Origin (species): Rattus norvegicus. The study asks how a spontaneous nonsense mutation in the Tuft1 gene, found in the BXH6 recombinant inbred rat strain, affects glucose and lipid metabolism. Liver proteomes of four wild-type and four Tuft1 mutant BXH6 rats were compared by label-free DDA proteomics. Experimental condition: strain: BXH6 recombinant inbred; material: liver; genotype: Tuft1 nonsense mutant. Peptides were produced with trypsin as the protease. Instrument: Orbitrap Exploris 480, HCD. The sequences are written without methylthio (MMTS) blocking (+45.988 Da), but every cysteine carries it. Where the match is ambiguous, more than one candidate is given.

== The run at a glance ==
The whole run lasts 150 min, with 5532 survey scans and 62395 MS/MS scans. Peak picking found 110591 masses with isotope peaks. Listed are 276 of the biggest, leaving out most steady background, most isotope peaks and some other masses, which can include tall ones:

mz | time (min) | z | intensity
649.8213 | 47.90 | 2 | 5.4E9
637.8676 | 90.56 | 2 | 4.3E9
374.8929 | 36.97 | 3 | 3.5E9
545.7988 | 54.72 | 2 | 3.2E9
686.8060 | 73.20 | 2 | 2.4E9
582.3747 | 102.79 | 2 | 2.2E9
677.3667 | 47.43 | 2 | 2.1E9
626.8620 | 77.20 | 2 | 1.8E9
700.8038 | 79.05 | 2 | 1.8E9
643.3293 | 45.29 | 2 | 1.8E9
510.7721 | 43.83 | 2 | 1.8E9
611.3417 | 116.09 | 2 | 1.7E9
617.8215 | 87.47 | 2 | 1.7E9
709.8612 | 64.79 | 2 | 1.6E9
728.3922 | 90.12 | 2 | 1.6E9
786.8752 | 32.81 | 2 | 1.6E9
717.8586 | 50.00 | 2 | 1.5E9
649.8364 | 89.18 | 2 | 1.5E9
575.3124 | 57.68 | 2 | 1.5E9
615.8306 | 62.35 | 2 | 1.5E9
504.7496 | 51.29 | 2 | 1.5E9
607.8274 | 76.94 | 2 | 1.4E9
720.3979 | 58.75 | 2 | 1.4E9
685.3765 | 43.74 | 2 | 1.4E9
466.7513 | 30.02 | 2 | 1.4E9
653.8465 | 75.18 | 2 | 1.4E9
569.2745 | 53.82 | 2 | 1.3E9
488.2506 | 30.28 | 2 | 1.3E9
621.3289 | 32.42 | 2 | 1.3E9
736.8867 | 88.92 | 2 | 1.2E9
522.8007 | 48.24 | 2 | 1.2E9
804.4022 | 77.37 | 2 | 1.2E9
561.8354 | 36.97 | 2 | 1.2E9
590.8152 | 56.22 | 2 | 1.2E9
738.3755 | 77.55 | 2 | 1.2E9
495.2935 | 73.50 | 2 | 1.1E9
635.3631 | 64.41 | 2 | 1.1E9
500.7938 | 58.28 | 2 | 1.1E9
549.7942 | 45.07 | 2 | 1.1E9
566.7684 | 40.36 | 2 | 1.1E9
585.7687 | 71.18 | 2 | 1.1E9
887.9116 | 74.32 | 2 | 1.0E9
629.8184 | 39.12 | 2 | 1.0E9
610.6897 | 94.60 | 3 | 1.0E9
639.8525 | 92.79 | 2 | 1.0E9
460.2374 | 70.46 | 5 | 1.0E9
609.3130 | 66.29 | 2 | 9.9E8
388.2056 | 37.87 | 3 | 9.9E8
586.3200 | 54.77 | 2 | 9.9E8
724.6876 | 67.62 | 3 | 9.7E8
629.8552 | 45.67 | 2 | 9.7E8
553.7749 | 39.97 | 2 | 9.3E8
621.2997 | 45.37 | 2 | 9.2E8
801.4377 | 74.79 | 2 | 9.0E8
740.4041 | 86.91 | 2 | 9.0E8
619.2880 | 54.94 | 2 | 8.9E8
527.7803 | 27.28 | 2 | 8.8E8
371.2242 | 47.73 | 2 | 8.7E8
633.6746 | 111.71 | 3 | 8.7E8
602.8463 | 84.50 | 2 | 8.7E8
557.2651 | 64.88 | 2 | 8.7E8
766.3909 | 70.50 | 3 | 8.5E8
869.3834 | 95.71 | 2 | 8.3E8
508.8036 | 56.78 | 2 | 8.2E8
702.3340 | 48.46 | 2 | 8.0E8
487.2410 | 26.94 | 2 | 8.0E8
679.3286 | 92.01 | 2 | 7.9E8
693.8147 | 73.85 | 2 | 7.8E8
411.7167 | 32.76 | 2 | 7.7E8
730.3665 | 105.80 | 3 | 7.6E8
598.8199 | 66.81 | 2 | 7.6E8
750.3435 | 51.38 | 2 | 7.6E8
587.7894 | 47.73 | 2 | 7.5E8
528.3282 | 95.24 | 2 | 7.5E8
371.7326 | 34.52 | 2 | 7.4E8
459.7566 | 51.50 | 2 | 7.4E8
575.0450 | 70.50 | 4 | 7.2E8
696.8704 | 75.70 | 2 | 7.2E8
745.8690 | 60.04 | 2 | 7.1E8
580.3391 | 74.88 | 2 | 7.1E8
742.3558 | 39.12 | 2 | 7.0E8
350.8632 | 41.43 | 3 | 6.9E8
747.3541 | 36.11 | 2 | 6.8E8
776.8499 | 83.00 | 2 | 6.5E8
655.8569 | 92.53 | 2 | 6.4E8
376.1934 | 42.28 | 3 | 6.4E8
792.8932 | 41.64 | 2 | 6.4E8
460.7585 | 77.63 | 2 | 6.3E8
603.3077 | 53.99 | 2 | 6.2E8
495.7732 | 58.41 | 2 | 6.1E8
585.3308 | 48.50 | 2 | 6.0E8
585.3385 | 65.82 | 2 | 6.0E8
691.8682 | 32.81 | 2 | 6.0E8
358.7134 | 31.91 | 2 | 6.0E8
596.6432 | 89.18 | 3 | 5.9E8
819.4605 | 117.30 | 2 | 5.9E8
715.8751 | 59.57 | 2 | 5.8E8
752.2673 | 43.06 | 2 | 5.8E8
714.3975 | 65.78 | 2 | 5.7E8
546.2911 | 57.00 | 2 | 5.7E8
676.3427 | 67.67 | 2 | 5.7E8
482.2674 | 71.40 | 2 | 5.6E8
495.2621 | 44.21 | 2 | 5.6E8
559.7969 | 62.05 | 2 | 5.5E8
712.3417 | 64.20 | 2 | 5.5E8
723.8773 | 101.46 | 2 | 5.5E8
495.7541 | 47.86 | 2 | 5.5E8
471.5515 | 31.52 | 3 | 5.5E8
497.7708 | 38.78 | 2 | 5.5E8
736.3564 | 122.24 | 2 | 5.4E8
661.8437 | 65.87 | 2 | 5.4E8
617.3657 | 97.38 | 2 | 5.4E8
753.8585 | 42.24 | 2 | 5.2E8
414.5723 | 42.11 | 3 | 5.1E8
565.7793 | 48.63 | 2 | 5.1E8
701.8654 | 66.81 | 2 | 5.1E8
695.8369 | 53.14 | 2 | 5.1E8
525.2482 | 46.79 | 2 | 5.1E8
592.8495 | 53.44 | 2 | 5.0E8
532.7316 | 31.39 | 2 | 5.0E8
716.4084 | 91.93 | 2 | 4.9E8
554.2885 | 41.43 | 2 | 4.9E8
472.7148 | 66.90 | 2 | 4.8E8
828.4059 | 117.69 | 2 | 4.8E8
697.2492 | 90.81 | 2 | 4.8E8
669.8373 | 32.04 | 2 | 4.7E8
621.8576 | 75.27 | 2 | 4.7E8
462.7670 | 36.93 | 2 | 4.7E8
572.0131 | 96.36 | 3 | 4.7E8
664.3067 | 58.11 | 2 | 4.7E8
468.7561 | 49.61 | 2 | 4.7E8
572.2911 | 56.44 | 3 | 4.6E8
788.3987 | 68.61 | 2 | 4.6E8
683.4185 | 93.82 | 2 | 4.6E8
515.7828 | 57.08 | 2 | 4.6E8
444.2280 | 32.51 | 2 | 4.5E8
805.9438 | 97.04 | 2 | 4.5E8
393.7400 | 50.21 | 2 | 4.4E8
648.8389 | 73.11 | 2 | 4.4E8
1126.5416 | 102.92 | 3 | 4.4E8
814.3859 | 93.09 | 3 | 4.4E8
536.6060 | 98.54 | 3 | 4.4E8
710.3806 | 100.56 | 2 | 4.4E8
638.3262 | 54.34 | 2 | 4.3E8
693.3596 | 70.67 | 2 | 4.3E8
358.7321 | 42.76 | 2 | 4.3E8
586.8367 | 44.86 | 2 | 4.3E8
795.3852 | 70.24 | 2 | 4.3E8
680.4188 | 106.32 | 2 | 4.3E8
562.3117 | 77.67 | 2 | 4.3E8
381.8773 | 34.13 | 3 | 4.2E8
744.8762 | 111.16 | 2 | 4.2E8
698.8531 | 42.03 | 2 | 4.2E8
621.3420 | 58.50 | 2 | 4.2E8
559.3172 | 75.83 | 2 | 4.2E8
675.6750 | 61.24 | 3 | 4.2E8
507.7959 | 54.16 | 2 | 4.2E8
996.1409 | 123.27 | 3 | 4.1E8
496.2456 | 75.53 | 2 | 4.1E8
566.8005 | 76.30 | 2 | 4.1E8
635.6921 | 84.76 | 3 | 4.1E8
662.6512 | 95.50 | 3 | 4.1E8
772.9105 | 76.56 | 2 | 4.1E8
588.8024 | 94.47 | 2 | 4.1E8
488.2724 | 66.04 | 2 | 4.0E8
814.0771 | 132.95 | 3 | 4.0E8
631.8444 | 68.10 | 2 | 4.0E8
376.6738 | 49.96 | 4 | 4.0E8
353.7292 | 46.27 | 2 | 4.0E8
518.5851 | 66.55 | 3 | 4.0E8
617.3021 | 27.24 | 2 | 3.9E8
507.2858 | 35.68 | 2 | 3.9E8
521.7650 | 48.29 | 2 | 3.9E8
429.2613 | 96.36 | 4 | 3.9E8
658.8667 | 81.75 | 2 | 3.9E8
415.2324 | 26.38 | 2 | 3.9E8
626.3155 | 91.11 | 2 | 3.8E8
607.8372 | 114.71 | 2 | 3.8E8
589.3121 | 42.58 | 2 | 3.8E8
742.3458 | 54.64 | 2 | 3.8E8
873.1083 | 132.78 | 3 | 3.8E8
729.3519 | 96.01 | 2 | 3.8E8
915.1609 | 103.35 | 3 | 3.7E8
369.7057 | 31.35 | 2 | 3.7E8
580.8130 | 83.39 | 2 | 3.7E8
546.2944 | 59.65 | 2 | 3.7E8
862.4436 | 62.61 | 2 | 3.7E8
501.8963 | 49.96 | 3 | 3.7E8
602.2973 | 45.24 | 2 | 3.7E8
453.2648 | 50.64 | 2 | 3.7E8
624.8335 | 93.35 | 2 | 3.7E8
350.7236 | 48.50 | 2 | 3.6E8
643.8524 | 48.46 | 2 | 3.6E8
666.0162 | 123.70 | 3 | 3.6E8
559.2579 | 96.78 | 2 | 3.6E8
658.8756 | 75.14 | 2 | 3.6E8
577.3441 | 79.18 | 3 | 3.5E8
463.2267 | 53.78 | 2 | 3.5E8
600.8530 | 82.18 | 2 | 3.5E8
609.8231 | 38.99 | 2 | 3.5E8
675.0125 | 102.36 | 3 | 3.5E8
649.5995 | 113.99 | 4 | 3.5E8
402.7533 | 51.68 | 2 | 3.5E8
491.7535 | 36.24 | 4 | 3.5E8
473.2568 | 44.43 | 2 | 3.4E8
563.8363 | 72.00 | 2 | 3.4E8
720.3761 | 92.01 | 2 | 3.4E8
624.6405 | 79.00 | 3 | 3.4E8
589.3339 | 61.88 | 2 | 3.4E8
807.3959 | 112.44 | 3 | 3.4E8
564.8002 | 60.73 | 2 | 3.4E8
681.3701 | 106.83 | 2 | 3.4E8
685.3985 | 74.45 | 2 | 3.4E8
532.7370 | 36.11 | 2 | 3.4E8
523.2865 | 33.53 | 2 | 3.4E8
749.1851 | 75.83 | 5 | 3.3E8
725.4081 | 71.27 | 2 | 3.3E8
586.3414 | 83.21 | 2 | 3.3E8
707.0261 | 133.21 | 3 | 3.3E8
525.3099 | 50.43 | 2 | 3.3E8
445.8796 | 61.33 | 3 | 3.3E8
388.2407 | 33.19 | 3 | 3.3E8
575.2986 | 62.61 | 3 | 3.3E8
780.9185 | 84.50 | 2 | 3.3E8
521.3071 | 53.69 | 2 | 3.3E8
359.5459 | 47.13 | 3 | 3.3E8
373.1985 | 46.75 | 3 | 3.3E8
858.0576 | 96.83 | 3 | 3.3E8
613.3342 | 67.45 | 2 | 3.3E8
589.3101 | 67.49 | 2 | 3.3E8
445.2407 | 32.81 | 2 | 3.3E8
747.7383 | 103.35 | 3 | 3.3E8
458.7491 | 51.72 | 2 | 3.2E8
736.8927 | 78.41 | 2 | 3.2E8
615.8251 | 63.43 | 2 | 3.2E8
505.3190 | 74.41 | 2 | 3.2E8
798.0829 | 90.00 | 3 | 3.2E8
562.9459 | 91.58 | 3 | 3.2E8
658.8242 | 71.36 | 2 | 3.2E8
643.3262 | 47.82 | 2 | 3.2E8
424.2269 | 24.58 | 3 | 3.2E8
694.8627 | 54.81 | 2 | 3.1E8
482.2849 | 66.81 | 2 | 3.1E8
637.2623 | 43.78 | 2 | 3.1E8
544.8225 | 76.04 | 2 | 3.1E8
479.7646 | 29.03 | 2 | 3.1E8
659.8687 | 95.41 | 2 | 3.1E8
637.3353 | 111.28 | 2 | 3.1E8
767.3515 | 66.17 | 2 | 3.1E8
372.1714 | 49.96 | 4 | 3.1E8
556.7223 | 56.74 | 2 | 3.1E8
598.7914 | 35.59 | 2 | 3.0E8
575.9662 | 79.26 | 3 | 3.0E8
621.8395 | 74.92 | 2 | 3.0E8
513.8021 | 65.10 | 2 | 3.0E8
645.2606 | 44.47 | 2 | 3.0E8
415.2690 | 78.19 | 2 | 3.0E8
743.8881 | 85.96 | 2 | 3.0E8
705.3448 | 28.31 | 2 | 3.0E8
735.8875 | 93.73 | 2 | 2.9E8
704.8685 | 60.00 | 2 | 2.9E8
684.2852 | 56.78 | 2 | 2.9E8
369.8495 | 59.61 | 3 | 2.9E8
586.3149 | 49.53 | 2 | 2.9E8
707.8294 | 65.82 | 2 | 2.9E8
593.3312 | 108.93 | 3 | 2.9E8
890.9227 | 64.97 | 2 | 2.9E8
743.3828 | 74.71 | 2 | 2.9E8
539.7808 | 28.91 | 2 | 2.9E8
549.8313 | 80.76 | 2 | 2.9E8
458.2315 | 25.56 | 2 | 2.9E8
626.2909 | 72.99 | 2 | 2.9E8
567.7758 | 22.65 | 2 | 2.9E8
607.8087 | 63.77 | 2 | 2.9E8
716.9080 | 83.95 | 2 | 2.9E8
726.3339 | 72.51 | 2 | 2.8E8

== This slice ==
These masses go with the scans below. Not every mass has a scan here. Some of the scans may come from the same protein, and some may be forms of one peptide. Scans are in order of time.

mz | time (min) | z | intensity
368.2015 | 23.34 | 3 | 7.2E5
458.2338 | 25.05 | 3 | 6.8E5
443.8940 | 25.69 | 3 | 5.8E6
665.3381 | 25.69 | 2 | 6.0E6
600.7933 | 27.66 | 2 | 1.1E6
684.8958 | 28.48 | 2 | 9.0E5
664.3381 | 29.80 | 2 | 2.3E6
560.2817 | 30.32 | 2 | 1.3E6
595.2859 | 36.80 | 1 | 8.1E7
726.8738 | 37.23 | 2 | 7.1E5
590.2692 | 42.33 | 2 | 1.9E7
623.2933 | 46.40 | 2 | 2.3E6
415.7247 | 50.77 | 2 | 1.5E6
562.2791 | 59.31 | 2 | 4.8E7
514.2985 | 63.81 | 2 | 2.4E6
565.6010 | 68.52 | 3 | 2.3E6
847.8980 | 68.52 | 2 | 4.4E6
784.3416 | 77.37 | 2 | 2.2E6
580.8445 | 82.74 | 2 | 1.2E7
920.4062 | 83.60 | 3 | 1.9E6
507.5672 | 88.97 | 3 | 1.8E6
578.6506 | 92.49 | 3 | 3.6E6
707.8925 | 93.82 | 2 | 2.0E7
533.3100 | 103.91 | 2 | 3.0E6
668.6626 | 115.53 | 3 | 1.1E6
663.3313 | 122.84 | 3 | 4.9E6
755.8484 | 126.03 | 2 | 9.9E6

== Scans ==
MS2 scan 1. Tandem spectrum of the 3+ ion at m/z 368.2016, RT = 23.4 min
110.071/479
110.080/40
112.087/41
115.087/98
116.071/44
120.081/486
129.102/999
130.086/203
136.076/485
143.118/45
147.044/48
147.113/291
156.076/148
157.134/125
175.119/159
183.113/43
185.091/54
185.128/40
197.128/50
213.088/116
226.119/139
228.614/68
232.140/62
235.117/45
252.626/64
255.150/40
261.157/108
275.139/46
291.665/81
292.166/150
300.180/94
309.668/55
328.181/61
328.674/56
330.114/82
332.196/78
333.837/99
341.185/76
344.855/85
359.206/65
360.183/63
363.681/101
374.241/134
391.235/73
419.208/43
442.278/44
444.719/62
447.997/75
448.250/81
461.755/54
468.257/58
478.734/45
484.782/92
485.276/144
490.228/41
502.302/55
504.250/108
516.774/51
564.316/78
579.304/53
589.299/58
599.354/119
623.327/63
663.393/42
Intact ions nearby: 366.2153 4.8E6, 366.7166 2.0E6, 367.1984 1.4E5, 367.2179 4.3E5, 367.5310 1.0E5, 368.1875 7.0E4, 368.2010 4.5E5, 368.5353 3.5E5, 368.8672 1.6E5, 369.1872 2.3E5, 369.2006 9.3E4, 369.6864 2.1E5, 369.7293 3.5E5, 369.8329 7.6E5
Assignments: {"y1": 147.113, "y2": 261.157, "y3": 374.241, "y4": 502.302, "y5": 599.354, "y5^2": 300.180, "b2": 292.166, "b4": 504.250, "b4^2": 252.626, "y1-H2O": 129.102, "y1-NH3": 130.086, "y4-NH3": 485.276, "y5-NH3^2": 291.665, "y8-NH3^2": 461.755, "b2-NH3": 275.139, "internal KPD": 341.185, "imm Y": 136.076}
Hits:
1. YKPDPQINK: 0.99
Source protein: Phosphatidylinositol-3-phosphatase SAC1 (Sacm1l, Q9ES21)

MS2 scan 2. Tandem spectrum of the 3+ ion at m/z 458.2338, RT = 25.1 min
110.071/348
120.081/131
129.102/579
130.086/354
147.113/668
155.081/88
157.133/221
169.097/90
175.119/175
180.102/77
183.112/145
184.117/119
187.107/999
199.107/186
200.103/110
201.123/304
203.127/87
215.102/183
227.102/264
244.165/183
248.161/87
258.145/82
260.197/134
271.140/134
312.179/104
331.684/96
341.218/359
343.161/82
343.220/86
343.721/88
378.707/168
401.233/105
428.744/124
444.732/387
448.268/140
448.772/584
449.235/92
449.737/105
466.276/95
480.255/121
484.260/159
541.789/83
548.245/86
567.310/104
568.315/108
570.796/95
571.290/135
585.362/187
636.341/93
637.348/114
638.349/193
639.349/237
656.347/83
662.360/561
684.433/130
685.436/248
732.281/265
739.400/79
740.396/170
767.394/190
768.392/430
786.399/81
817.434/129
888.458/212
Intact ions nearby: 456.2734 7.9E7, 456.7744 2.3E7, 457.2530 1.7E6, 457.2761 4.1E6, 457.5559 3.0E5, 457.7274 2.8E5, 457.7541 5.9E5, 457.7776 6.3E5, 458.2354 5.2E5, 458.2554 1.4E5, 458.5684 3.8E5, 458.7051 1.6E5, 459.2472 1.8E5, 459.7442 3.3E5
Assignments: {"y1": 147.113, "y2": 244.165, "y3": 341.218, "y6": 662.360, "y6^2": 331.684, "y8": 888.458, "y8^2": 444.732, "y9^2": 480.255, "b2": 215.102, "b3": 343.161, "y1-H2O": 129.102, "y1-NH3": 130.086, "y11-H2O^2": 570.796, "y11-NH3^2": 571.290, "a2": 187.107, "internal QAA": 271.140, "internal PEPSH": 548.245, "imm H": 110.071}
Hits:
1. DVQAAPEPSHPPK: 0.99
Source protein: Acyl-CoA-binding domain-containing protein 4 (Acbd4, Q6DGF9)

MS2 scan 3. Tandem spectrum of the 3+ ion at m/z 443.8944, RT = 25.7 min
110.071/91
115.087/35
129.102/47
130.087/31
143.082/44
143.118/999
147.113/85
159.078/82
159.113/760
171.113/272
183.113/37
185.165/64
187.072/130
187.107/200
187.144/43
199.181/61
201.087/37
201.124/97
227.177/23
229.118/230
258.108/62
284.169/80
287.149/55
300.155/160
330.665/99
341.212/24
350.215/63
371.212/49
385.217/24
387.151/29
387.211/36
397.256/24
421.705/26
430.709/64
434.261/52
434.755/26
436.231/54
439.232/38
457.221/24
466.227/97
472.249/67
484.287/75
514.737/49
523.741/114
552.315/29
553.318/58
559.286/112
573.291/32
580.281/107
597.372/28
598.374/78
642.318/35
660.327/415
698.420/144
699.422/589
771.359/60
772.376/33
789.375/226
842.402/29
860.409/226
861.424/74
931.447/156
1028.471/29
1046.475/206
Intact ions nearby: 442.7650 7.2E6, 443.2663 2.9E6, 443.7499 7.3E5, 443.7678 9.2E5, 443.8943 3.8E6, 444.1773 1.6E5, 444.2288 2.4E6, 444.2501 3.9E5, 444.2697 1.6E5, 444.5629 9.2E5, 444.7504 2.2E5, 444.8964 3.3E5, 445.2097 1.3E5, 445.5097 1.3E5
Assignments: {"y1": 147.113, "y2": 284.169, "y3": 385.217, "y4": 472.249, "y5": 559.286, "y6": 660.327, "y6^2": 330.665, "y7": 789.375, "y8": 860.409, "y8^2": 430.709, "y9": 931.447, "y9^2": 466.227, "y10": 1046.475, "y10^2": 523.741, "y11^2": 580.281, "b2": 171.113, "y1-H2O": 129.102, "y1-NH3": 130.087, "y6-H2O": 642.318, "y7-H2O": 771.359, "y8-H2O": 842.402, "y8-H2O^2": 421.705, "y9-H2O^2": 457.221, "y10-H2O^2": 514.737, "a2": 143.118, "internal AA-CO": 115.087, "internal AA": 143.082, "internal DA-CO": 159.078, "internal DA": 187.072, "internal AE": 201.087, "internal ID-CO": 201.124, "internal ID": 229.118, "internal DAA": 258.108, "internal IDA": 300.155, "internal DAAE": 387.151, "imm H": 110.071}
Hits:
1. AVIDAAETSSTHK: 0.99
Source protein: E3 ubiquitin/ISG15 ligase TRIM25 (Trim25, Q6P7B3)
Probably mixed in: SVTLSHIK (2+, m/z 442.76): b2 187.107, y3 397.256, y4 484.287, y5 597.372, y6 698.420

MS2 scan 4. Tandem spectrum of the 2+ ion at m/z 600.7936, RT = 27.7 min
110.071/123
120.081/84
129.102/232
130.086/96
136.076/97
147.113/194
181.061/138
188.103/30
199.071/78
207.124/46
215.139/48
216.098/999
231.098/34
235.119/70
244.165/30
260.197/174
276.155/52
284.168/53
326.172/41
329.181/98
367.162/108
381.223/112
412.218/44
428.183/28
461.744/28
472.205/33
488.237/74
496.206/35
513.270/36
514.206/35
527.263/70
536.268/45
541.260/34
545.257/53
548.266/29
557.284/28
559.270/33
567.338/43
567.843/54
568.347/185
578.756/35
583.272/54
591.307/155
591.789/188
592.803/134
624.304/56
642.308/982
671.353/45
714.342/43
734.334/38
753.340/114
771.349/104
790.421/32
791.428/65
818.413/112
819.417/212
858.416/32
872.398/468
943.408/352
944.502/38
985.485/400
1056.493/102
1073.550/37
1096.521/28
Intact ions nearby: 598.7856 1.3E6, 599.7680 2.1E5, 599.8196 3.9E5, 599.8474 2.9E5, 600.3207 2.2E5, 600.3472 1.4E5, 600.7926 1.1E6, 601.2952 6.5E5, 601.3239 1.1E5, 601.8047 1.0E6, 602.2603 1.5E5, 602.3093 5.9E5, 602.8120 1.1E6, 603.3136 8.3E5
Assignments: {"y1": 147.113, "y2": 276.155, "y4": 488.237, "y5": 545.257, "y6": 642.308, "y7": 771.349, "y8": 872.398, "y9": 985.485, "b2": 216.098, "b3": 329.181, "b5": 559.270, "y1-H2O": 129.102, "y1-NH3": 130.086, "y6-H2O": 624.304, "y7-H2O": 753.340, "y10-NH3": 1096.521, "y10-H2O^2": 548.266, "b2-NH3": 199.071, "b4-H2O": 412.218, "b5-H2O": 541.260, "a2": 188.103, "precursor-H2O^2": 591.789, "internal IT": 215.139, "internal TE": 231.098, "internal PGPD": 367.162, "internal PGPDE": 496.206}
Hits:
1. SQITEPGPDEK: 0.99
Source protein: Protein IMPACT (Impact, Q5GFD9)

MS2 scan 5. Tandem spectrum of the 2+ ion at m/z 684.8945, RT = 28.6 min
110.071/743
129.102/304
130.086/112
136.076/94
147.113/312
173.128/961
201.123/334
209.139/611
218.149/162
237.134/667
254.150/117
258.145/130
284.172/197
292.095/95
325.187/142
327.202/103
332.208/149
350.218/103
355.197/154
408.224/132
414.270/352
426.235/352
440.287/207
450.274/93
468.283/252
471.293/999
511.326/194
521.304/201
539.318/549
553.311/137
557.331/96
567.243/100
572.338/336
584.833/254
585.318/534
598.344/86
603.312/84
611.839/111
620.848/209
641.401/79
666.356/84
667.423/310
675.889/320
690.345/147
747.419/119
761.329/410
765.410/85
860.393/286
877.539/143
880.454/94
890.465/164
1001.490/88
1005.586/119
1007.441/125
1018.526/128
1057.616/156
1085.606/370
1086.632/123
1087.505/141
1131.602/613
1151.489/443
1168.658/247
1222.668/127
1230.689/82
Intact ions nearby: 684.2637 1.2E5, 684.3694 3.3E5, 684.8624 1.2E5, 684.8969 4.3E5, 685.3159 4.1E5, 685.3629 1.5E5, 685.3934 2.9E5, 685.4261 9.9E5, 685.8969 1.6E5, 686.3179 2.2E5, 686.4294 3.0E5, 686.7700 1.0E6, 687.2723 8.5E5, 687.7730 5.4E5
Assignments: {"y1": 147.113, "y2": 284.172, "y7": 877.539, "y9": 1168.658, "y9^2": 584.833, "b2": 201.123, "b6": 747.419, "b9": 1085.606, "b10": 1222.668, "b10^2": 611.839, "y1-H2O": 129.102, "y1-NH3": 130.086, "a2": 173.128, "a9": 1057.616, "precursor-H2O^2": 675.889, "imm H": 110.071, "imm Y": 136.076}
Hits:
1. TVYQVRPQLHK: 0.99
Source protein: E3 ubiquitin/ISG15 ligase TRIM25 (Trim25, Q6P7B3)

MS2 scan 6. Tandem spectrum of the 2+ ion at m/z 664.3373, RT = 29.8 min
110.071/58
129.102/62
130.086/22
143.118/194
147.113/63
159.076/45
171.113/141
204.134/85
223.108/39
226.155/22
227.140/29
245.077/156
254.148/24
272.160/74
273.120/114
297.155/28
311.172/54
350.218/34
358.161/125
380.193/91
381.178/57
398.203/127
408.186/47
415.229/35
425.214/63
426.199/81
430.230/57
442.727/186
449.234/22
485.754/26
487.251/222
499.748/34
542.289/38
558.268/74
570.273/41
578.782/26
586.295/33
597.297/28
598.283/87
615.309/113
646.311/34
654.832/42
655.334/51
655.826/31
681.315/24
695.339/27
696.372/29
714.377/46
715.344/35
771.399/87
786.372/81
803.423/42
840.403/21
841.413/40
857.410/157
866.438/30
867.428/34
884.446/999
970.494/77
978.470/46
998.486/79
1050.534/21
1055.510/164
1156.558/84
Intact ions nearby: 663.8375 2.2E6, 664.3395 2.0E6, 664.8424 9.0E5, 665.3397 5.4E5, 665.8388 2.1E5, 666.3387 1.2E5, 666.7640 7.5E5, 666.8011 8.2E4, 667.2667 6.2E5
Assignments: {"y1": 147.113, "y4": 449.234, "y5": 586.295, "y7": 786.372, "y8": 857.410, "y9": 970.494, "y9^2": 485.754, "b2": 245.077, "b3": 358.161, "y1-H2O": 129.102, "y1-NH3": 130.086, "imm H": 110.071}
Hits:
1. DELLAAEHSQSK: 0.90
Source protein: Spectrin alpha chain, erythrocytic 1 (Spta1, D4A678)
Probably mixed in: IVHHTSFEVMK (2+, m/z 664.35): b3 350.218, y7 841.413, y8 978.470, b9 1050.534

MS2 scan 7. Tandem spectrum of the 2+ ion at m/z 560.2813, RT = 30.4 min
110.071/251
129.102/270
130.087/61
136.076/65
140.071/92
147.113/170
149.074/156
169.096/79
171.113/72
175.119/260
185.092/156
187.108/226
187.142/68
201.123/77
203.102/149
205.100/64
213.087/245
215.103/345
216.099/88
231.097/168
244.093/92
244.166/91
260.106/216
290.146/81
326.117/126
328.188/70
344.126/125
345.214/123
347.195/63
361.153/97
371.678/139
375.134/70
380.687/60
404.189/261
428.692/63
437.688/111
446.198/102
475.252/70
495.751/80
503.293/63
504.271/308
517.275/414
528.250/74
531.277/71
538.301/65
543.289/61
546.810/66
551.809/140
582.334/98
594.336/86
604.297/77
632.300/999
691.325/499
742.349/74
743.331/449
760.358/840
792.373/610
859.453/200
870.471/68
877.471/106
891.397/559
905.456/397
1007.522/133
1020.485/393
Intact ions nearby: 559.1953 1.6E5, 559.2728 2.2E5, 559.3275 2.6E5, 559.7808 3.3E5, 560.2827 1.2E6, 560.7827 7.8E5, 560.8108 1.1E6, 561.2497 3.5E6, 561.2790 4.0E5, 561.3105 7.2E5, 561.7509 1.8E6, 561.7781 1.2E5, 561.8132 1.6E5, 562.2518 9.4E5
Assignments: {"y1": 147.113, "y3": 347.195, "y4": 475.252, "y5": 604.297, "y6": 691.325, "y7": 792.373, "y8": 905.456, "y9": 1020.485, "b2": 215.103, "b3": 328.188, "y1-H2O": 129.102, "y1-NH3": 130.087, "a2": 187.108}
Hits:
1. VDLTSEQAEK: 0.99
Source protein: Family with sequence similarity 98, member B (Fam98b, D4AE02)
Probably mixed in: ETMQDLNDR (2+, m/z 561.25): y1 175.119, b2 231.097, y2 290.146, y3 404.189, y4 517.275, y5 632.300, y6 760.358, y7 891.397

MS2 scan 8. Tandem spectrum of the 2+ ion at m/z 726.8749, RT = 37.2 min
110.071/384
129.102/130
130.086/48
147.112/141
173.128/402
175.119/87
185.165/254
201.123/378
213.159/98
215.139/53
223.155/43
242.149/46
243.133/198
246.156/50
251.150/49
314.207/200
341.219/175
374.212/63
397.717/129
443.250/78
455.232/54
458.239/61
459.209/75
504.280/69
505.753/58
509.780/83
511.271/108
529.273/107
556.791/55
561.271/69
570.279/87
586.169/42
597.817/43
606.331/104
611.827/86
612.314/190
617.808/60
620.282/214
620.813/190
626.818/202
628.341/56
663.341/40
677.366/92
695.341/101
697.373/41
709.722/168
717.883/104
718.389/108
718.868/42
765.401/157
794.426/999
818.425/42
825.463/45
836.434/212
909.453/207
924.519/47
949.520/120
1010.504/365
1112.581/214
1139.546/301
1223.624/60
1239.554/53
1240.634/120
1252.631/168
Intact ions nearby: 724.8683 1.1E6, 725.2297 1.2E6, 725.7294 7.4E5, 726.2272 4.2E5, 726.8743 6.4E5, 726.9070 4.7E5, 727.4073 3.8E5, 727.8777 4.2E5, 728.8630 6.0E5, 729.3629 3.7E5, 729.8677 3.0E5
Assignments: {"y1": 175.119, "y2": 246.156, "y3": 374.212, "y4": 511.271, "y6": 697.373, "y7": 794.426, "y7^2": 397.717, "y8": 909.453, "y8^2": 455.232, "y9": 1010.504, "y9^2": 505.753, "y10": 1139.546, "y10^2": 570.279, "y11": 1252.631, "y11^2": 626.818, "b2": 201.123, "b3": 314.207, "b4": 443.250, "y10-H2O^2": 561.271, "y11-H2O^2": 617.808, "a2": 173.128, "internal LE-CO": 215.139, "internal LE": 243.133, "internal LETD": 459.209, "imm H": 110.071}
Hits:
1. SILETDPSVHQAR: 0.99
Source protein: Tetratricopeptide repeat domain 1 (Ttc1, A0ABK0LFF9)
Probably mixed in: VIQYLAHVASSHK (2+, m/z 726.90): y1 147.112, b2 213.159, b3 341.219, y4 458.239, b4 504.280, y5 529.273, y6 628.341, y7 765.401, b7 825.463, y8 836.434, y9 949.520, y10 1112.581

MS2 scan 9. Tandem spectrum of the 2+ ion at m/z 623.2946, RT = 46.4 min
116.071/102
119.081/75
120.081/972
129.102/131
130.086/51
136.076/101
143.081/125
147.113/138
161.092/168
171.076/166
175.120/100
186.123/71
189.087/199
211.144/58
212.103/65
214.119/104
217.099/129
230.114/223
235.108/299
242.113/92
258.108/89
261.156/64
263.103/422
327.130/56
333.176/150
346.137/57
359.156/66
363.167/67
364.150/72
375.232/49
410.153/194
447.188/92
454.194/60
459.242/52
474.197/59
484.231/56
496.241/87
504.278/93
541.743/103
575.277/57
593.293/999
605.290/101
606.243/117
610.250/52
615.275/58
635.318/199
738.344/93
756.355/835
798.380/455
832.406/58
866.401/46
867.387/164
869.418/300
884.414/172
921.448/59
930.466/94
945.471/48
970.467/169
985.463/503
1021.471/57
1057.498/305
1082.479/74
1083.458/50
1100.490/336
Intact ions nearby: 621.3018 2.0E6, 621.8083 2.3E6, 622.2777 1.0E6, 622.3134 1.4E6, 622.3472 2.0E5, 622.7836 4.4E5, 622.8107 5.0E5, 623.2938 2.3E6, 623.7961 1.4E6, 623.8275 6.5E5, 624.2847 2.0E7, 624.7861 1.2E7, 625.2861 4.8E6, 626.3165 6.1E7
Assignments: {"y1": 175.120, "y3": 375.232, "y4": 504.278, "y5": 635.318, "y6": 798.380, "y7": 869.418, "y8": 970.467, "y9": 1057.498, "b2": 189.087, "b2-H2O": 171.076, "b3-H2O": 258.108, "b4-H2O": 359.156, "a2": 161.092, "imm Y": 136.076}
Hits:
1. STSTAYMELSR: 0.99
Source protein: Ig-like domain-containing protein (A0ABK0L975)

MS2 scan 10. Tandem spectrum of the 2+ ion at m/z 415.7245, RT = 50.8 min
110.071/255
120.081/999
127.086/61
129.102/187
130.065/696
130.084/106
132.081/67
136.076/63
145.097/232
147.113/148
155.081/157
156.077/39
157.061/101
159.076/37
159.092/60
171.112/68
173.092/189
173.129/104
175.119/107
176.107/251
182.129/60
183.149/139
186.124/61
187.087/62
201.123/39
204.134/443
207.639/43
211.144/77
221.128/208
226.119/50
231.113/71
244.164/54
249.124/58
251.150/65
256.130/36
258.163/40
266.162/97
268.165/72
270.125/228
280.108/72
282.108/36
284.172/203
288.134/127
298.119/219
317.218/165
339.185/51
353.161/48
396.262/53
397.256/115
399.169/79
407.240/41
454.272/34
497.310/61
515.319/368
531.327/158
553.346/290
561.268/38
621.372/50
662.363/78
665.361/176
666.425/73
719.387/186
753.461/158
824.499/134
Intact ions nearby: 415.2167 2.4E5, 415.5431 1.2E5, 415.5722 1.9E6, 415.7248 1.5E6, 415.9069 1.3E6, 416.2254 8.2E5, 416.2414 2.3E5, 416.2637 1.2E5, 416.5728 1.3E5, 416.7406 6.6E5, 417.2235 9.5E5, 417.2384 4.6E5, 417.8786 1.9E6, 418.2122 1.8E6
Assignments: {"y1": 147.113, "y2": 204.134, "y3": 317.218, "y4^2": 207.639, "y5": 515.319, "y5^2": 258.163, "y1-H2O": 129.102, "y1-NH3": 130.084, "y2-H2O": 186.124, "y4-H2O": 396.262, "y5-H2O": 497.310, "b2-H2O": 298.119, "b3-H2O": 399.169, "a2": 288.134, "internal PLG": 268.165, "imm W": 159.092}
Hits:
1. EWTPLGK: 0.99
Source protein: AP-3 complex subunit beta (Ap3b1, A0ABK0LIE5)
Probably mixed in: FTATASLGVIHK (3+, m/z 415.57): b2 249.124, y2 284.172, y3 397.256, y5 553.346, y6 666.425, y7 753.461, y8 824.499

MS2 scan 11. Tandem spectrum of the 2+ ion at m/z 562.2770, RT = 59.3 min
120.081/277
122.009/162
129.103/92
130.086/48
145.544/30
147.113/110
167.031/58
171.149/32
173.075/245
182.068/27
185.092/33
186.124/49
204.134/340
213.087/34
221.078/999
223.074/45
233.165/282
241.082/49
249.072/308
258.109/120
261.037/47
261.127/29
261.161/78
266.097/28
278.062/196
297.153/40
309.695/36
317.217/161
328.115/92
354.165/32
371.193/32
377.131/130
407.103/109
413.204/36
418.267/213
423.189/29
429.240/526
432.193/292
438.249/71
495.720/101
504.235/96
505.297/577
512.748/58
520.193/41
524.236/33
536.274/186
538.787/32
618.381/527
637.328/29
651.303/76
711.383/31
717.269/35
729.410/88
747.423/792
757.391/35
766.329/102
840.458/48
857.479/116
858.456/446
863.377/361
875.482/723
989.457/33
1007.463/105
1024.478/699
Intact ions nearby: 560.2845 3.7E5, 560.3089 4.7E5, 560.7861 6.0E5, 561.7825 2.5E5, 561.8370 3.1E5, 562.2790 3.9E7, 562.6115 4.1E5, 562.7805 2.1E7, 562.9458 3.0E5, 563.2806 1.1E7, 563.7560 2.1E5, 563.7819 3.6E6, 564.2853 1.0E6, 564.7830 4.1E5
Assignments: {"y1": 147.113, "y2": 204.134, "y3": 317.217, "y4": 418.267, "y5": 505.297, "y6": 618.381, "y6^2": 309.695, "y7": 747.423, "y8": 875.482, "y8^2": 438.249, "y9": 1024.478, "y9^2": 512.748, "b2": 249.072, "b3": 377.131, "y1-H2O": 129.103, "y1-NH3": 130.086, "y2-H2O": 186.124, "y7-H2O": 729.410, "y8-H2O": 857.479, "y8-NH3": 858.456, "y8-H2O^2": 429.240, "y9-NH3^2": 504.235, "a2": 221.078, "internal QE": 258.109, "internal CQ": 278.062, "internal QEL": 371.193, "internal CQE": 407.103, "internal CQEL": 520.193}
Hits:
1. VCQELSTLGK: 0.99
Source protein: Vitamin D-binding protein (Gc, P04276)
Probably mixed in: LFPDDPYEK (2+, m/z 562.27): b2 261.161, y4 536.274, y5 651.303, y6 766.329, y7 863.377

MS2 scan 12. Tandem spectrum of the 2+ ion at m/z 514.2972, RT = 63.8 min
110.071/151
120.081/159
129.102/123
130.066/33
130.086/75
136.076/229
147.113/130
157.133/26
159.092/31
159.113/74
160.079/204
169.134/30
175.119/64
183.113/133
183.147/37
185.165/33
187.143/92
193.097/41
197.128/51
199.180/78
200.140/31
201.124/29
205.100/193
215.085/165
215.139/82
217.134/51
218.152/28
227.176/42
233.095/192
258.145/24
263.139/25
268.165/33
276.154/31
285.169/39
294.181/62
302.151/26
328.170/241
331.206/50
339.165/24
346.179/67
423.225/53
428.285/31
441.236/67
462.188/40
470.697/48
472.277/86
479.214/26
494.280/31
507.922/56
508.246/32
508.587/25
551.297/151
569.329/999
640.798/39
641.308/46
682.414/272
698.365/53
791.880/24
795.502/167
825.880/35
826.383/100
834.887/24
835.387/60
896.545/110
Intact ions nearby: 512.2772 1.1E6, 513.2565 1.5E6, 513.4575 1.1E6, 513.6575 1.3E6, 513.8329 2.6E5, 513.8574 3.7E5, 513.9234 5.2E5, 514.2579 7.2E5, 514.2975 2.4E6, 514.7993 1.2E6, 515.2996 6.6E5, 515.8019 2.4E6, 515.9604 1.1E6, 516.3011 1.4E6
Assignments: {"y1": 147.113, "y2": 276.154, "y4": 472.277, "y5": 569.329, "y5^2": 285.169, "y6": 682.414, "y7": 795.502, "y8": 896.545, "b2": 233.095, "b3": 346.179, "y1-H2O": 129.102, "y1-NH3": 130.086, "y2-H2O": 258.145, "b2-H2O": 215.085, "b3-H2O": 328.170, "a2": 205.100, "internal PV-CO": 169.134, "internal TI-CO": 187.143, "internal PV": 197.128, "internal IL-CO": 199.180, "internal TI": 215.139, "internal IL": 227.176, "internal PPV": 294.181, "internal PPVE": 423.225}
Hits:
1. MTILPPVEK: 0.99
Source protein: alanine transaminase (Gpt2, A0A0G2JV84)

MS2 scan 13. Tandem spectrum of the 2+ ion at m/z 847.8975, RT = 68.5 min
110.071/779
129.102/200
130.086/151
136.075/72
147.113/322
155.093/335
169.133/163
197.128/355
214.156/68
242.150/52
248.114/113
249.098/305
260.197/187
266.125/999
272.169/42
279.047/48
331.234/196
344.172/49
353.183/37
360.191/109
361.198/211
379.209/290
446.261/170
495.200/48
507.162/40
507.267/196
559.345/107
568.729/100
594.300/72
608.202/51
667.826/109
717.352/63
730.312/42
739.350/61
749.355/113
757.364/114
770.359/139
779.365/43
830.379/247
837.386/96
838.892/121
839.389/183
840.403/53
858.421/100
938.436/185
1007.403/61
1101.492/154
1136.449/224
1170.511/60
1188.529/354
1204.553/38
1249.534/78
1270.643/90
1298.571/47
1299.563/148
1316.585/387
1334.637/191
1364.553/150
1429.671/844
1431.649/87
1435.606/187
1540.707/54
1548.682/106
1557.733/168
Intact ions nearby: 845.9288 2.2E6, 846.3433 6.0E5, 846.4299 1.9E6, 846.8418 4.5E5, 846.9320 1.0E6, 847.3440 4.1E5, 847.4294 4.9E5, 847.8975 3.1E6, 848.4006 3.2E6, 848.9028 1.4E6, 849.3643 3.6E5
Assignments: {"y1": 147.113, "y2": 260.197, "y3": 331.234, "y4": 446.261, "y5": 559.345, "y7": 837.386, "y8": 938.436, "y9": 1101.492, "y10": 1188.529, "y11": 1316.585, "y12": 1429.671, "y13": 1557.733, "y13^2": 779.365, "b2": 266.125, "b3": 379.209, "b4": 507.267, "b5": 594.300, "b6": 757.364, "b8": 1007.403, "b9": 1136.449, "b9^2": 568.729, "b10": 1249.534, "b11": 1364.553, "b12": 1435.606, "b13": 1548.682, "y1-H2O": 129.102, "y1-NH3": 130.086, "y10-H2O": 1170.511, "y11-H2O": 1298.571, "y11-NH3": 1299.563, "y13-NH3": 1540.707, "y13-H2O^2": 770.359, "b2-H2O": 248.114, "b2-NH3": 249.098, "b3-H2O": 361.198, "b6-H2O": 739.350, "b7-H2O": 840.403, "b8-H2O^2": 495.200, "precursor-H2O^2": 838.892, "precursor-NH3^2": 839.389, "internal QI-CO": 214.156, "internal QI": 242.150, "internal CE": 279.047, "imm H": 110.071, "imm Y": 136.075}
Hits:
1. HQIQSYTCEIDALK: 0.99
Source protein: Desmin (Des, P48675)

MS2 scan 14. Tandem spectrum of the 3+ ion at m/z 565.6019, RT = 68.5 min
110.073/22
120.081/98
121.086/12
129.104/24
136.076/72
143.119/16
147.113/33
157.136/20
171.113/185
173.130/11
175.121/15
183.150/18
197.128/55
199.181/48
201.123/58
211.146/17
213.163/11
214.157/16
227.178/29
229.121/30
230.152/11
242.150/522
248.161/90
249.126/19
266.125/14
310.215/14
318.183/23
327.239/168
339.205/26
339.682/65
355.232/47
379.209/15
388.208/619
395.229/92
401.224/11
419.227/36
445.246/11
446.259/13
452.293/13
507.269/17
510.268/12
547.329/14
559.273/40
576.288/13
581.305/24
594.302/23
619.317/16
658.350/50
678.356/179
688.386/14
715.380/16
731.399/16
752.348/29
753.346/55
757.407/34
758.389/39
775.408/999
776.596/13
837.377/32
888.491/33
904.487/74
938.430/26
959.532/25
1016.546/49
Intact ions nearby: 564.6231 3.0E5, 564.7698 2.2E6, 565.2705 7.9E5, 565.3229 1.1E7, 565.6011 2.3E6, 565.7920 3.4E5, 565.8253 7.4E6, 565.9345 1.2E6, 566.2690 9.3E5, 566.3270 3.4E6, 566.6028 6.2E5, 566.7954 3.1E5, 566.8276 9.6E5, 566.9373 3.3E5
Same neutral mass as scan 13, at another charge and at about the same time. The peaks in common include that scan's b2, b3, b4, b5, y1, y4, y7 and y8.
Assignments: {"y1": 147.113, "y4": 446.259, "y6": 688.386, "y7": 837.377, "y8": 938.430, "b2": 266.125, "b3": 379.209, "b4": 507.269, "b5": 594.302, "b5-H2O": 576.288, "imm H": 110.073, "imm Y": 136.076}
Hits:
1. HQIQSYTCEIDALK: 0.90
Source protein: Desmin (Des, P48675)

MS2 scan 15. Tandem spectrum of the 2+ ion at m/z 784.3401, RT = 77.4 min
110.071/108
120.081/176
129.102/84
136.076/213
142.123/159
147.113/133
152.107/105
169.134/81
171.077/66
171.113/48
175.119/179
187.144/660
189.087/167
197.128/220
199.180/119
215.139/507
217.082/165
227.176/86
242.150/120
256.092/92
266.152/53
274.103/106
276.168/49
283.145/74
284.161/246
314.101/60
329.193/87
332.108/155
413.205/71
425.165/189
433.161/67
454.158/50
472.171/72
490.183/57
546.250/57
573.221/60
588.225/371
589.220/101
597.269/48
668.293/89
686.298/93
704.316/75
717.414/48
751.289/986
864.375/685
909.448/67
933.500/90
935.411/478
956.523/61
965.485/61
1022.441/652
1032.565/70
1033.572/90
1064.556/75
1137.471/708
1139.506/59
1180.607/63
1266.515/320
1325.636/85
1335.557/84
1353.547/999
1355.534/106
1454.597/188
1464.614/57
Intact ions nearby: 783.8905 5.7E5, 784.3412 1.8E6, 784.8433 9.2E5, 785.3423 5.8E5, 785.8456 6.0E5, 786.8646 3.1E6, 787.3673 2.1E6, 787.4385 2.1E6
Assignments: {"y1": 175.119, "y2": 276.168, "y3": 425.165, "y4": 588.225, "y5": 751.289, "y6": 864.375, "y7": 935.411, "y8": 1022.441, "y9": 1137.471, "y10": 1266.515, "y11": 1353.547, "y12": 1454.597, "b2": 215.139, "b7": 704.316, "b2-H2O": 197.128, "b3-H2O": 284.161, "b4-H2O": 413.205, "b7-H2O": 686.298, "a2": 187.144, "internal TS-H2O": 171.077, "internal TS": 189.087, "internal SE": 217.082, "internal DSA-H2O": 256.092, "internal DSA": 274.103, "internal SED-H2O": 314.101, "internal SED": 332.108, "imm Y": 136.076}
Hits:
1. LTSEDSAIYYCTR: 0.99
Source protein: Ig-like domain-containing protein (A0ABK0L975)

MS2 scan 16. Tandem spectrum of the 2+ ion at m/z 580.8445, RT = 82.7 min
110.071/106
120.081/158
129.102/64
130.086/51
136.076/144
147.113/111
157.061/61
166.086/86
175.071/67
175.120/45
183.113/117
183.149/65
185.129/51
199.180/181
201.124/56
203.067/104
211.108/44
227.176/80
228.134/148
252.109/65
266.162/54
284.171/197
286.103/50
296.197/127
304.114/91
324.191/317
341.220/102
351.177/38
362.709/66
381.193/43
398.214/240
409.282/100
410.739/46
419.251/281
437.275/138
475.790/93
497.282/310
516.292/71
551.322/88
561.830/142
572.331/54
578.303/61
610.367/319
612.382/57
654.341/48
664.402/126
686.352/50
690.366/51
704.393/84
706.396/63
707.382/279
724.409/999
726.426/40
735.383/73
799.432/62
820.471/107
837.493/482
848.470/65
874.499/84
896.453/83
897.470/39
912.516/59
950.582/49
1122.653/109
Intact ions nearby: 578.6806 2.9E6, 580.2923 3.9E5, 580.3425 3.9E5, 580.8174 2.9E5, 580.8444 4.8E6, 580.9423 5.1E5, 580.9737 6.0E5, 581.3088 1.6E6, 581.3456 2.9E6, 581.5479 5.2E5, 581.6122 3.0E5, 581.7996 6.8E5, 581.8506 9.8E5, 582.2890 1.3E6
Assignments: {"y1": 147.113, "y2": 284.171, "y3": 398.214, "y4": 497.282, "y5": 610.367, "y6": 724.409, "y6^2": 362.709, "y7": 837.493, "y7^2": 419.251, "y8": 950.582, "y8^2": 475.790, "b2": 211.108, "b3": 324.191, "b4": 437.275, "b5": 551.322, "b6": 664.402, "y1-H2O": 129.102, "y1-NH3": 130.086, "y2-H2O": 266.162, "y6-NH3": 707.382, "y7-NH3": 820.471, "y7-NH3^2": 410.739, "a2": 183.113, "a3": 296.197, "a4": 409.282, "precursor-NH3^2": 572.331, "internal II-CO": 199.180, "internal II": 227.176, "internal IN": 228.134, "internal NH": 252.109, "internal IIN": 341.220, "internal VNH": 351.177, "imm H": 110.071}
Hits:
1. (pyro)-QVIINLVNHK: 0.99
Source protein: Phosphatidylinositol-3-phosphatase SAC1 (Sacm1l, Q9ES21)

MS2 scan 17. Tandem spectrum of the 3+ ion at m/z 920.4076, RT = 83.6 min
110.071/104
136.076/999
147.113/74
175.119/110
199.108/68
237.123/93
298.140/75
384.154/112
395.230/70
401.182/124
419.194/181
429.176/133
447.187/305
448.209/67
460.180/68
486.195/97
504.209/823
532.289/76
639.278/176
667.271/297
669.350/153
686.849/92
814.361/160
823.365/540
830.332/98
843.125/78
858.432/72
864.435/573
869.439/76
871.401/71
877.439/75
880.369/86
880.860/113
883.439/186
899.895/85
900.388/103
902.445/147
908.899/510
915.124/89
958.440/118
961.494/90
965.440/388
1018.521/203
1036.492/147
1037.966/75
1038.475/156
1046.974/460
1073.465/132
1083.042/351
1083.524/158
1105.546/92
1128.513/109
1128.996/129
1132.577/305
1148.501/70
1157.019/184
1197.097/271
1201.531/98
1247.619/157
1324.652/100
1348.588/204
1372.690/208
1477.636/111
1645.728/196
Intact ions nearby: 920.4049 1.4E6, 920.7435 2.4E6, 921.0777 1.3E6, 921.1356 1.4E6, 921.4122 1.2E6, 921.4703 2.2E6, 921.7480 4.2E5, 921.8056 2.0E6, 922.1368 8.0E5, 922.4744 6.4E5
Assignments: {"y1": 147.113, "y3": 395.230, "y4": 532.289, "y5": 669.350, "y7": 871.401, "y8": 958.440, "y9": 1073.465, "y10": 1201.531, "y11": 1348.588, "y12": 1477.636, "y14": 1645.728, "y14^2": 823.365, "y16^2": 908.899, "y17^2": 965.440, "y18^2": 1046.974, "y19^2": 1128.513, "y20^2": 1157.019, "b4": 447.187, "b5": 504.209, "b6": 667.271, "b7": 830.332, "y14-H2O^2": 814.361, "y16-H2O^2": 899.895, "y16-NH3^2": 900.388, "y18-H2O^2": 1037.966, "y20-NH3^2": 1148.501, "b4-H2O": 429.176, "b5-H2O": 486.195, "a4": 419.194, "a6": 639.278, "internal PAE": 298.140, "internal YGY": 384.154, "imm H": 110.071, "imm Y": 136.076, "y18-H2O^2 isotope": 1038.475}
Hits:
1. (pyro)-QATYGYYLGNPAEFQDSSDHHTFK: 0.99
Source protein: Reticulocalbin-1 (Rcn1, D3ZUB0)

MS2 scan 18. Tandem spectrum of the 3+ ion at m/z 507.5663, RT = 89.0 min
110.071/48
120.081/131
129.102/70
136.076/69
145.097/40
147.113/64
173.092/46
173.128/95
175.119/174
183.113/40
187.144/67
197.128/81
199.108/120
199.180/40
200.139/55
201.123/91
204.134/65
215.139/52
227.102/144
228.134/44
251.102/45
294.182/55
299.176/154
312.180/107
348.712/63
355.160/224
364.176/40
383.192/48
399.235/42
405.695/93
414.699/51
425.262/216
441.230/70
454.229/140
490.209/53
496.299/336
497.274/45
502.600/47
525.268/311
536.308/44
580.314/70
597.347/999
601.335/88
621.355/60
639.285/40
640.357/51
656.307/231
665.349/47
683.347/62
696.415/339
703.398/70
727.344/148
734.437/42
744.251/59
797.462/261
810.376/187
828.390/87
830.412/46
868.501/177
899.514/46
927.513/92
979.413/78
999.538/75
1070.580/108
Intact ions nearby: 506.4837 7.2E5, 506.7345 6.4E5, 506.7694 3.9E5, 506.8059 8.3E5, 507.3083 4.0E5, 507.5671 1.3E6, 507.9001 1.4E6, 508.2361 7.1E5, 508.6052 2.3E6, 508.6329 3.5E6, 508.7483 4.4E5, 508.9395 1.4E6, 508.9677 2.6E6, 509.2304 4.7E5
Assignments: {"y1": 175.119, "y3": 425.262, "y5": 683.347, "y6": 830.412, "y7": 979.413, "y7^2": 490.209, "imm H": 110.071, "imm F": 120.081}
Hits:
1. EDALICFEEHIR: 0.90
Source protein: Pre-mRNA processing factor 40 homolog A (Prpf40a, A0A8I5ZVY5)

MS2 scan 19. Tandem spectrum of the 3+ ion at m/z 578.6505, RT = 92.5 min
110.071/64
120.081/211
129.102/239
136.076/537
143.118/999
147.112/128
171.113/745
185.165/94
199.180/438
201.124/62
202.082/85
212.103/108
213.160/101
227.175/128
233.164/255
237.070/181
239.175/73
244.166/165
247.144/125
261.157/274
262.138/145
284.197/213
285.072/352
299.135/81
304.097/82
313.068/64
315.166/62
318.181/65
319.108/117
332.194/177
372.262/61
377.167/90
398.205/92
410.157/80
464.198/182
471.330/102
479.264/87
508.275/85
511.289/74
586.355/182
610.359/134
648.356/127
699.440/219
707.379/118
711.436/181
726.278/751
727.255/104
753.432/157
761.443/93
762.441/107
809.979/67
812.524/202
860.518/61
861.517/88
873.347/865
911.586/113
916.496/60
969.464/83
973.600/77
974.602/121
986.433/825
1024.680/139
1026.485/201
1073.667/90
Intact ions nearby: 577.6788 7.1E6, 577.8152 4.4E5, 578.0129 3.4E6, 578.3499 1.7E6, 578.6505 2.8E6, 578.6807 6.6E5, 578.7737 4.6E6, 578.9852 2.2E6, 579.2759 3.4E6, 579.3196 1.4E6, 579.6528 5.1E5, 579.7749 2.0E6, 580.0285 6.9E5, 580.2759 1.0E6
Assignments: {"y1": 147.112, "y2": 244.166, "y3": 372.262, "y4": 471.330, "y5": 586.355, "y6": 699.440, "y7": 812.524, "y8": 911.586, "y9": 1024.680, "y13^2": 711.436, "b2": 313.068, "y1-H2O": 129.102, "a2": 285.072, "imm Y": 136.076}
Hits:
1. YCPNSVLVIIDVKPK: 0.99
Source protein: 26S proteasome non-ATPase regulatory subunit 7 (Psmd7, A6IZ06)
Probably mixed in: AVLFCLSDDK (2+, m/z 578.77): b2 171.113, y2 262.138, b3 284.197, y3 377.167, y4 464.198, y6 726.278, y7 873.347, y8 986.433

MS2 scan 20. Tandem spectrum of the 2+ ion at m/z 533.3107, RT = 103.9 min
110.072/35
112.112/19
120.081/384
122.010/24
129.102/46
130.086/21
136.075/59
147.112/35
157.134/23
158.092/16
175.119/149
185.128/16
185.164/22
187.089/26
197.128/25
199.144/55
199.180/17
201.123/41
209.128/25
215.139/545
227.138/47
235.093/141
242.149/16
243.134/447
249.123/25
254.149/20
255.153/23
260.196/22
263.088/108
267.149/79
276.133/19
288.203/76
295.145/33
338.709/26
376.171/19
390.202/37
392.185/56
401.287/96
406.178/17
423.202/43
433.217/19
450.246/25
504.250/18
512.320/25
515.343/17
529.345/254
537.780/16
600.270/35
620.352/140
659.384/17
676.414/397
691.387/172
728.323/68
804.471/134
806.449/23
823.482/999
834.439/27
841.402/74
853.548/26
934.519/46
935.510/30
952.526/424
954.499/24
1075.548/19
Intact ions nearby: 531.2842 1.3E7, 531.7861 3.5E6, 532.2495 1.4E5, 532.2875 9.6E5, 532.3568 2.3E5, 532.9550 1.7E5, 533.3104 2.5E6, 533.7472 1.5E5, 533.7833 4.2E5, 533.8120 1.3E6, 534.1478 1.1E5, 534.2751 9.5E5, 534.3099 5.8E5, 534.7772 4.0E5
Assignments: {"y1": 175.119, "y2": 288.203, "y3": 401.287, "y4": 529.345, "y5": 676.414, "y5^2": 338.709, "y6": 823.482, "y7": 952.526, "b2": 243.134, "b3": 390.202, "y1-NH3": 158.092, "y4-NH3": 512.320, "y5-NH3": 659.384, "y6-NH3": 806.449, "y7-H2O": 934.519, "a2": 215.139, "internal QL": 242.149, "internal FF-CO": 267.149, "internal FQ": 276.133, "internal FF": 295.145, "internal FFQ": 423.202, "imm F": 120.081}
Hits:
1. IEFFQLLR: 0.99
Source protein: Interferon-induced, double-stranded RNA-activated protein kinase (Eif2ak2, Q63184)

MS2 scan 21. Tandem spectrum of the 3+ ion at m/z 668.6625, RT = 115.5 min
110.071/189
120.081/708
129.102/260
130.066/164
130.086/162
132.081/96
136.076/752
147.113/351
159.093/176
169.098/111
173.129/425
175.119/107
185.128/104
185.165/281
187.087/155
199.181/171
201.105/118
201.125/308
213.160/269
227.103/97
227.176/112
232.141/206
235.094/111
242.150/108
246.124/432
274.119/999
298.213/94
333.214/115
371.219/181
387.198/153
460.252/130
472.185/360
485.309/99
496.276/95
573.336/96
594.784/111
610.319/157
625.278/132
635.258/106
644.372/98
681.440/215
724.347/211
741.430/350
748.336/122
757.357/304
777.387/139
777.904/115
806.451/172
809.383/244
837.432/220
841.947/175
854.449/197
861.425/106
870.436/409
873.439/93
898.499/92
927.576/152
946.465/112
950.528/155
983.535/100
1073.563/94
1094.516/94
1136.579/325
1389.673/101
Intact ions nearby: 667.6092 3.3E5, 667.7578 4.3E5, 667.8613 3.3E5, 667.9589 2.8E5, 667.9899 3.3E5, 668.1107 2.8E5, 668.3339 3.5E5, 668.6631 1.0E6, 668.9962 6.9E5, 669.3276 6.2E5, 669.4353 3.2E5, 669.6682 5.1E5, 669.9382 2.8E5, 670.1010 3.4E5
Assignments: {"y1": 147.113, "y3": 333.214, "y4": 496.276, "y5": 610.319, "y6": 757.357, "y7": 870.436, "y8": 983.535, "y12": 1389.673, "y14^2": 809.383, "b2": 274.119, "b3": 387.198, "y1-H2O": 129.102, "y1-NH3": 130.086, "y14-CH4SO^2": 777.387, "a2": 246.124, "internal PMGAD": 472.185, "imm Y": 136.076, "imm W": 159.093}
Hits:
1. SWLPMGADYIIM(ox)NYSVK: 0.99
Source protein: StAR-related lipid transfer domain containing 10 (Stard10, Q5BJN1)

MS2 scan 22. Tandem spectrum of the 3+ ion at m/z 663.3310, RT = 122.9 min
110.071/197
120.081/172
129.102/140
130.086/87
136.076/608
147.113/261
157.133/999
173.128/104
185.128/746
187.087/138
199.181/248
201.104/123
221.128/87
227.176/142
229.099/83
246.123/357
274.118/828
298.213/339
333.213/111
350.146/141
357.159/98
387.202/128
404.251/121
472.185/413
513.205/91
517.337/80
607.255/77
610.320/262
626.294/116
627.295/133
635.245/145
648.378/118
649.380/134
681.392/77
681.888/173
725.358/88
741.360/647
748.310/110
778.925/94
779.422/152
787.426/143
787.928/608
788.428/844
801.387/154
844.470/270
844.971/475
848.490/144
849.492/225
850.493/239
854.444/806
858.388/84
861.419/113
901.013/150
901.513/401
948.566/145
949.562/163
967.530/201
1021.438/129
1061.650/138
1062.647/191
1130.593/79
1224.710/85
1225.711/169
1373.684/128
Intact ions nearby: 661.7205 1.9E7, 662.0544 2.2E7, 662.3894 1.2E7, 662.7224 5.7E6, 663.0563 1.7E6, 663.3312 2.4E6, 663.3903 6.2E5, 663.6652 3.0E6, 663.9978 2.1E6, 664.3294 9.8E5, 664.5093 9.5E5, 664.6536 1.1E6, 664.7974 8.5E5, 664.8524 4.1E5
Compared with scan 21, the neutral mass is about 15.99 Da lighter. Recurring here: that scan's b2, b3, y1, y3 and y5. Shifted by that mass, divided by the ion's charge: scan 21's y6 to 741.360, y7 to 854.444, y8 to 967.530, y12 to 1373.684, y14^2 to 801.387.
Assignments: {"y1": 147.113, "y3": 333.213, "y5": 610.320, "y6": 741.360, "y7": 854.444, "y8": 967.530, "y9": 1130.593, "y12": 1373.684, "y14^2": 801.387, "b2": 274.118, "b3": 387.202, "b8": 858.388, "b9": 1021.438, "y1-H2O": 129.102, "y1-NH3": 130.086, "a2": 246.123, "internal PMGA": 357.159, "internal PMGAD": 472.185, "internal PMGADY": 635.245, "imm Y": 136.076}
Hits:
1. SWLPMGADYIIMNYSVK: 0.99
Source protein: StAR-related lipid transfer domain containing 10 (Stard10, Q5BJN1)

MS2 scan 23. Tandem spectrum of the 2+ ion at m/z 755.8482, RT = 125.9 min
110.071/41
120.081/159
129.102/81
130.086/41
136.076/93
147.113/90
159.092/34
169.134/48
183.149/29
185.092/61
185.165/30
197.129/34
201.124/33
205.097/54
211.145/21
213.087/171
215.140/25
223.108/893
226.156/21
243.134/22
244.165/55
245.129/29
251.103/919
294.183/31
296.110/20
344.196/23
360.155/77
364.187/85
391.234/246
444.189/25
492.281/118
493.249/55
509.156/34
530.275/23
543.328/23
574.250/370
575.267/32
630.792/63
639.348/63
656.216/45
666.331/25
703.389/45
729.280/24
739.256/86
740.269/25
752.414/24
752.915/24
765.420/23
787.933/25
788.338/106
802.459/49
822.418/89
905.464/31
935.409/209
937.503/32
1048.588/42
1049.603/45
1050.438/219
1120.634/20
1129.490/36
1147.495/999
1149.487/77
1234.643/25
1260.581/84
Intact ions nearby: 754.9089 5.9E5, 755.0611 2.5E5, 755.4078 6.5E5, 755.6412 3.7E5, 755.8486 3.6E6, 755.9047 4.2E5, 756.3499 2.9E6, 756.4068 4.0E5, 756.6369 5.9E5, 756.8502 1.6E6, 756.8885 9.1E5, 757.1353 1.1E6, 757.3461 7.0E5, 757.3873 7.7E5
Assignments: {"y1": 147.113, "y2": 294.183, "y3": 391.234, "y4": 492.281, "y5": 639.348, "y7": 935.409, "y8": 1050.438, "y9": 1147.495, "y9^2": 574.250, "y10": 1260.581, "y10^2": 630.792, "b2": 251.103, "b3": 364.187, "y1-H2O": 129.102, "y1-NH3": 130.086, "y9-H2O": 1129.490, "a2": 223.108, "internal LP-CO": 183.149, "internal PD-CO": 185.092, "internal LP": 211.145, "internal PD": 213.087, "internal PF": 245.129, "internal PDF": 360.155, "internal PDFC": 509.156, "internal PDFCF": 656.216, "imm F": 120.081, "imm Y": 136.076}
Hits:
1. SYLPDFCFTPFK: 0.90
Source protein: GDP-L-fucose synthase (Gfus, G3V762)

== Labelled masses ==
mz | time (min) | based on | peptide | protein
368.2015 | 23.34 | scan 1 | YKPDPQINK | Sacm1l
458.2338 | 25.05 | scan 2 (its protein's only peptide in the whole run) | DVQAAPEPSHPPK | Acbd4 (rests on one peptide)
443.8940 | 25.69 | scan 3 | AVIDAAETSSTHK | Trim25
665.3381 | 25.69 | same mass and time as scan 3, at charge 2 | AVIDAAETSSTHK | Trim25
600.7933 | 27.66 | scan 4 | SQITEPGPDEK | Impact
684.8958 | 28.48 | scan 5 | TVYQVRPQLHK | Trim25
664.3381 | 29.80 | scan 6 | DELLAAEHSQSK | Spta1
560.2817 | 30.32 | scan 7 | VDLTSEQAEK | Fam98b
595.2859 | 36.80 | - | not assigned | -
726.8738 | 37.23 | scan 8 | SILETDPSVHQAR | Ttc1
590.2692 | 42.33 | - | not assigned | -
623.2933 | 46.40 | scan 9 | STSTAYMELSR | Ig-like domain-containing protein (A0ABK0L975)
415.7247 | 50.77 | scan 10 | EWTPLGK | Ap3b1
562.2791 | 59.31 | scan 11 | VCQELSTLGK | Gc
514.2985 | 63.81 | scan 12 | MTILPPVEK | Gpt2
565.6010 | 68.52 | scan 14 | HQIQSYTCEIDALK | Des
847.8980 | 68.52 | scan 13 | HQIQSYTCEIDALK | Des
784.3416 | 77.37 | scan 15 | LTSEDSAIYYCTR | Ig-like domain-containing protein (A0ABK0L975)
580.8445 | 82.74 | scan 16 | (pyro)-QVIINLVNHK | Sacm1l
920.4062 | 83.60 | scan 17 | (pyro)-QATYGYYLGNPAEFQDSSDHHTFK | Rcn1
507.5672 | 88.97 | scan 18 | EDALICFEEHIR | Prpf40a
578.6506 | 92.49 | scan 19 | YCPNSVLVIIDVKPK | Psmd7
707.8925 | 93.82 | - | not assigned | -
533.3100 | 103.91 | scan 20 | IEFFQLLR | Eif2ak2
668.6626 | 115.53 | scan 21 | SWLPMGADYIIM(ox)NYSVK | Stard10
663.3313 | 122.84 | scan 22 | SWLPMGADYIIMNYSVK | Stard10
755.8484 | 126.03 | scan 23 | SYLPDFCFTPFK | Gfus

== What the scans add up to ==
- Scans 1 and 16: 2 peptides of Phosphatidylinositol-3-phosphatase SAC1 (Sacm1l, Q9ES21). These scans cover residues 272-280 and 302-311 of its 587 residues.
- Scans 3 and 5: 2 peptides of E3 ubiquitin/ISG15 ligase TRIM25 (Trim25, Q6P7B3). These scans cover residues 55-65 and 249-261 of its 643 residues.
- Scans 9 and 15: 2 peptides of Ig-like domain-containing protein (A0ABK0L975). These scans cover residues 75-98 of its 105 residues.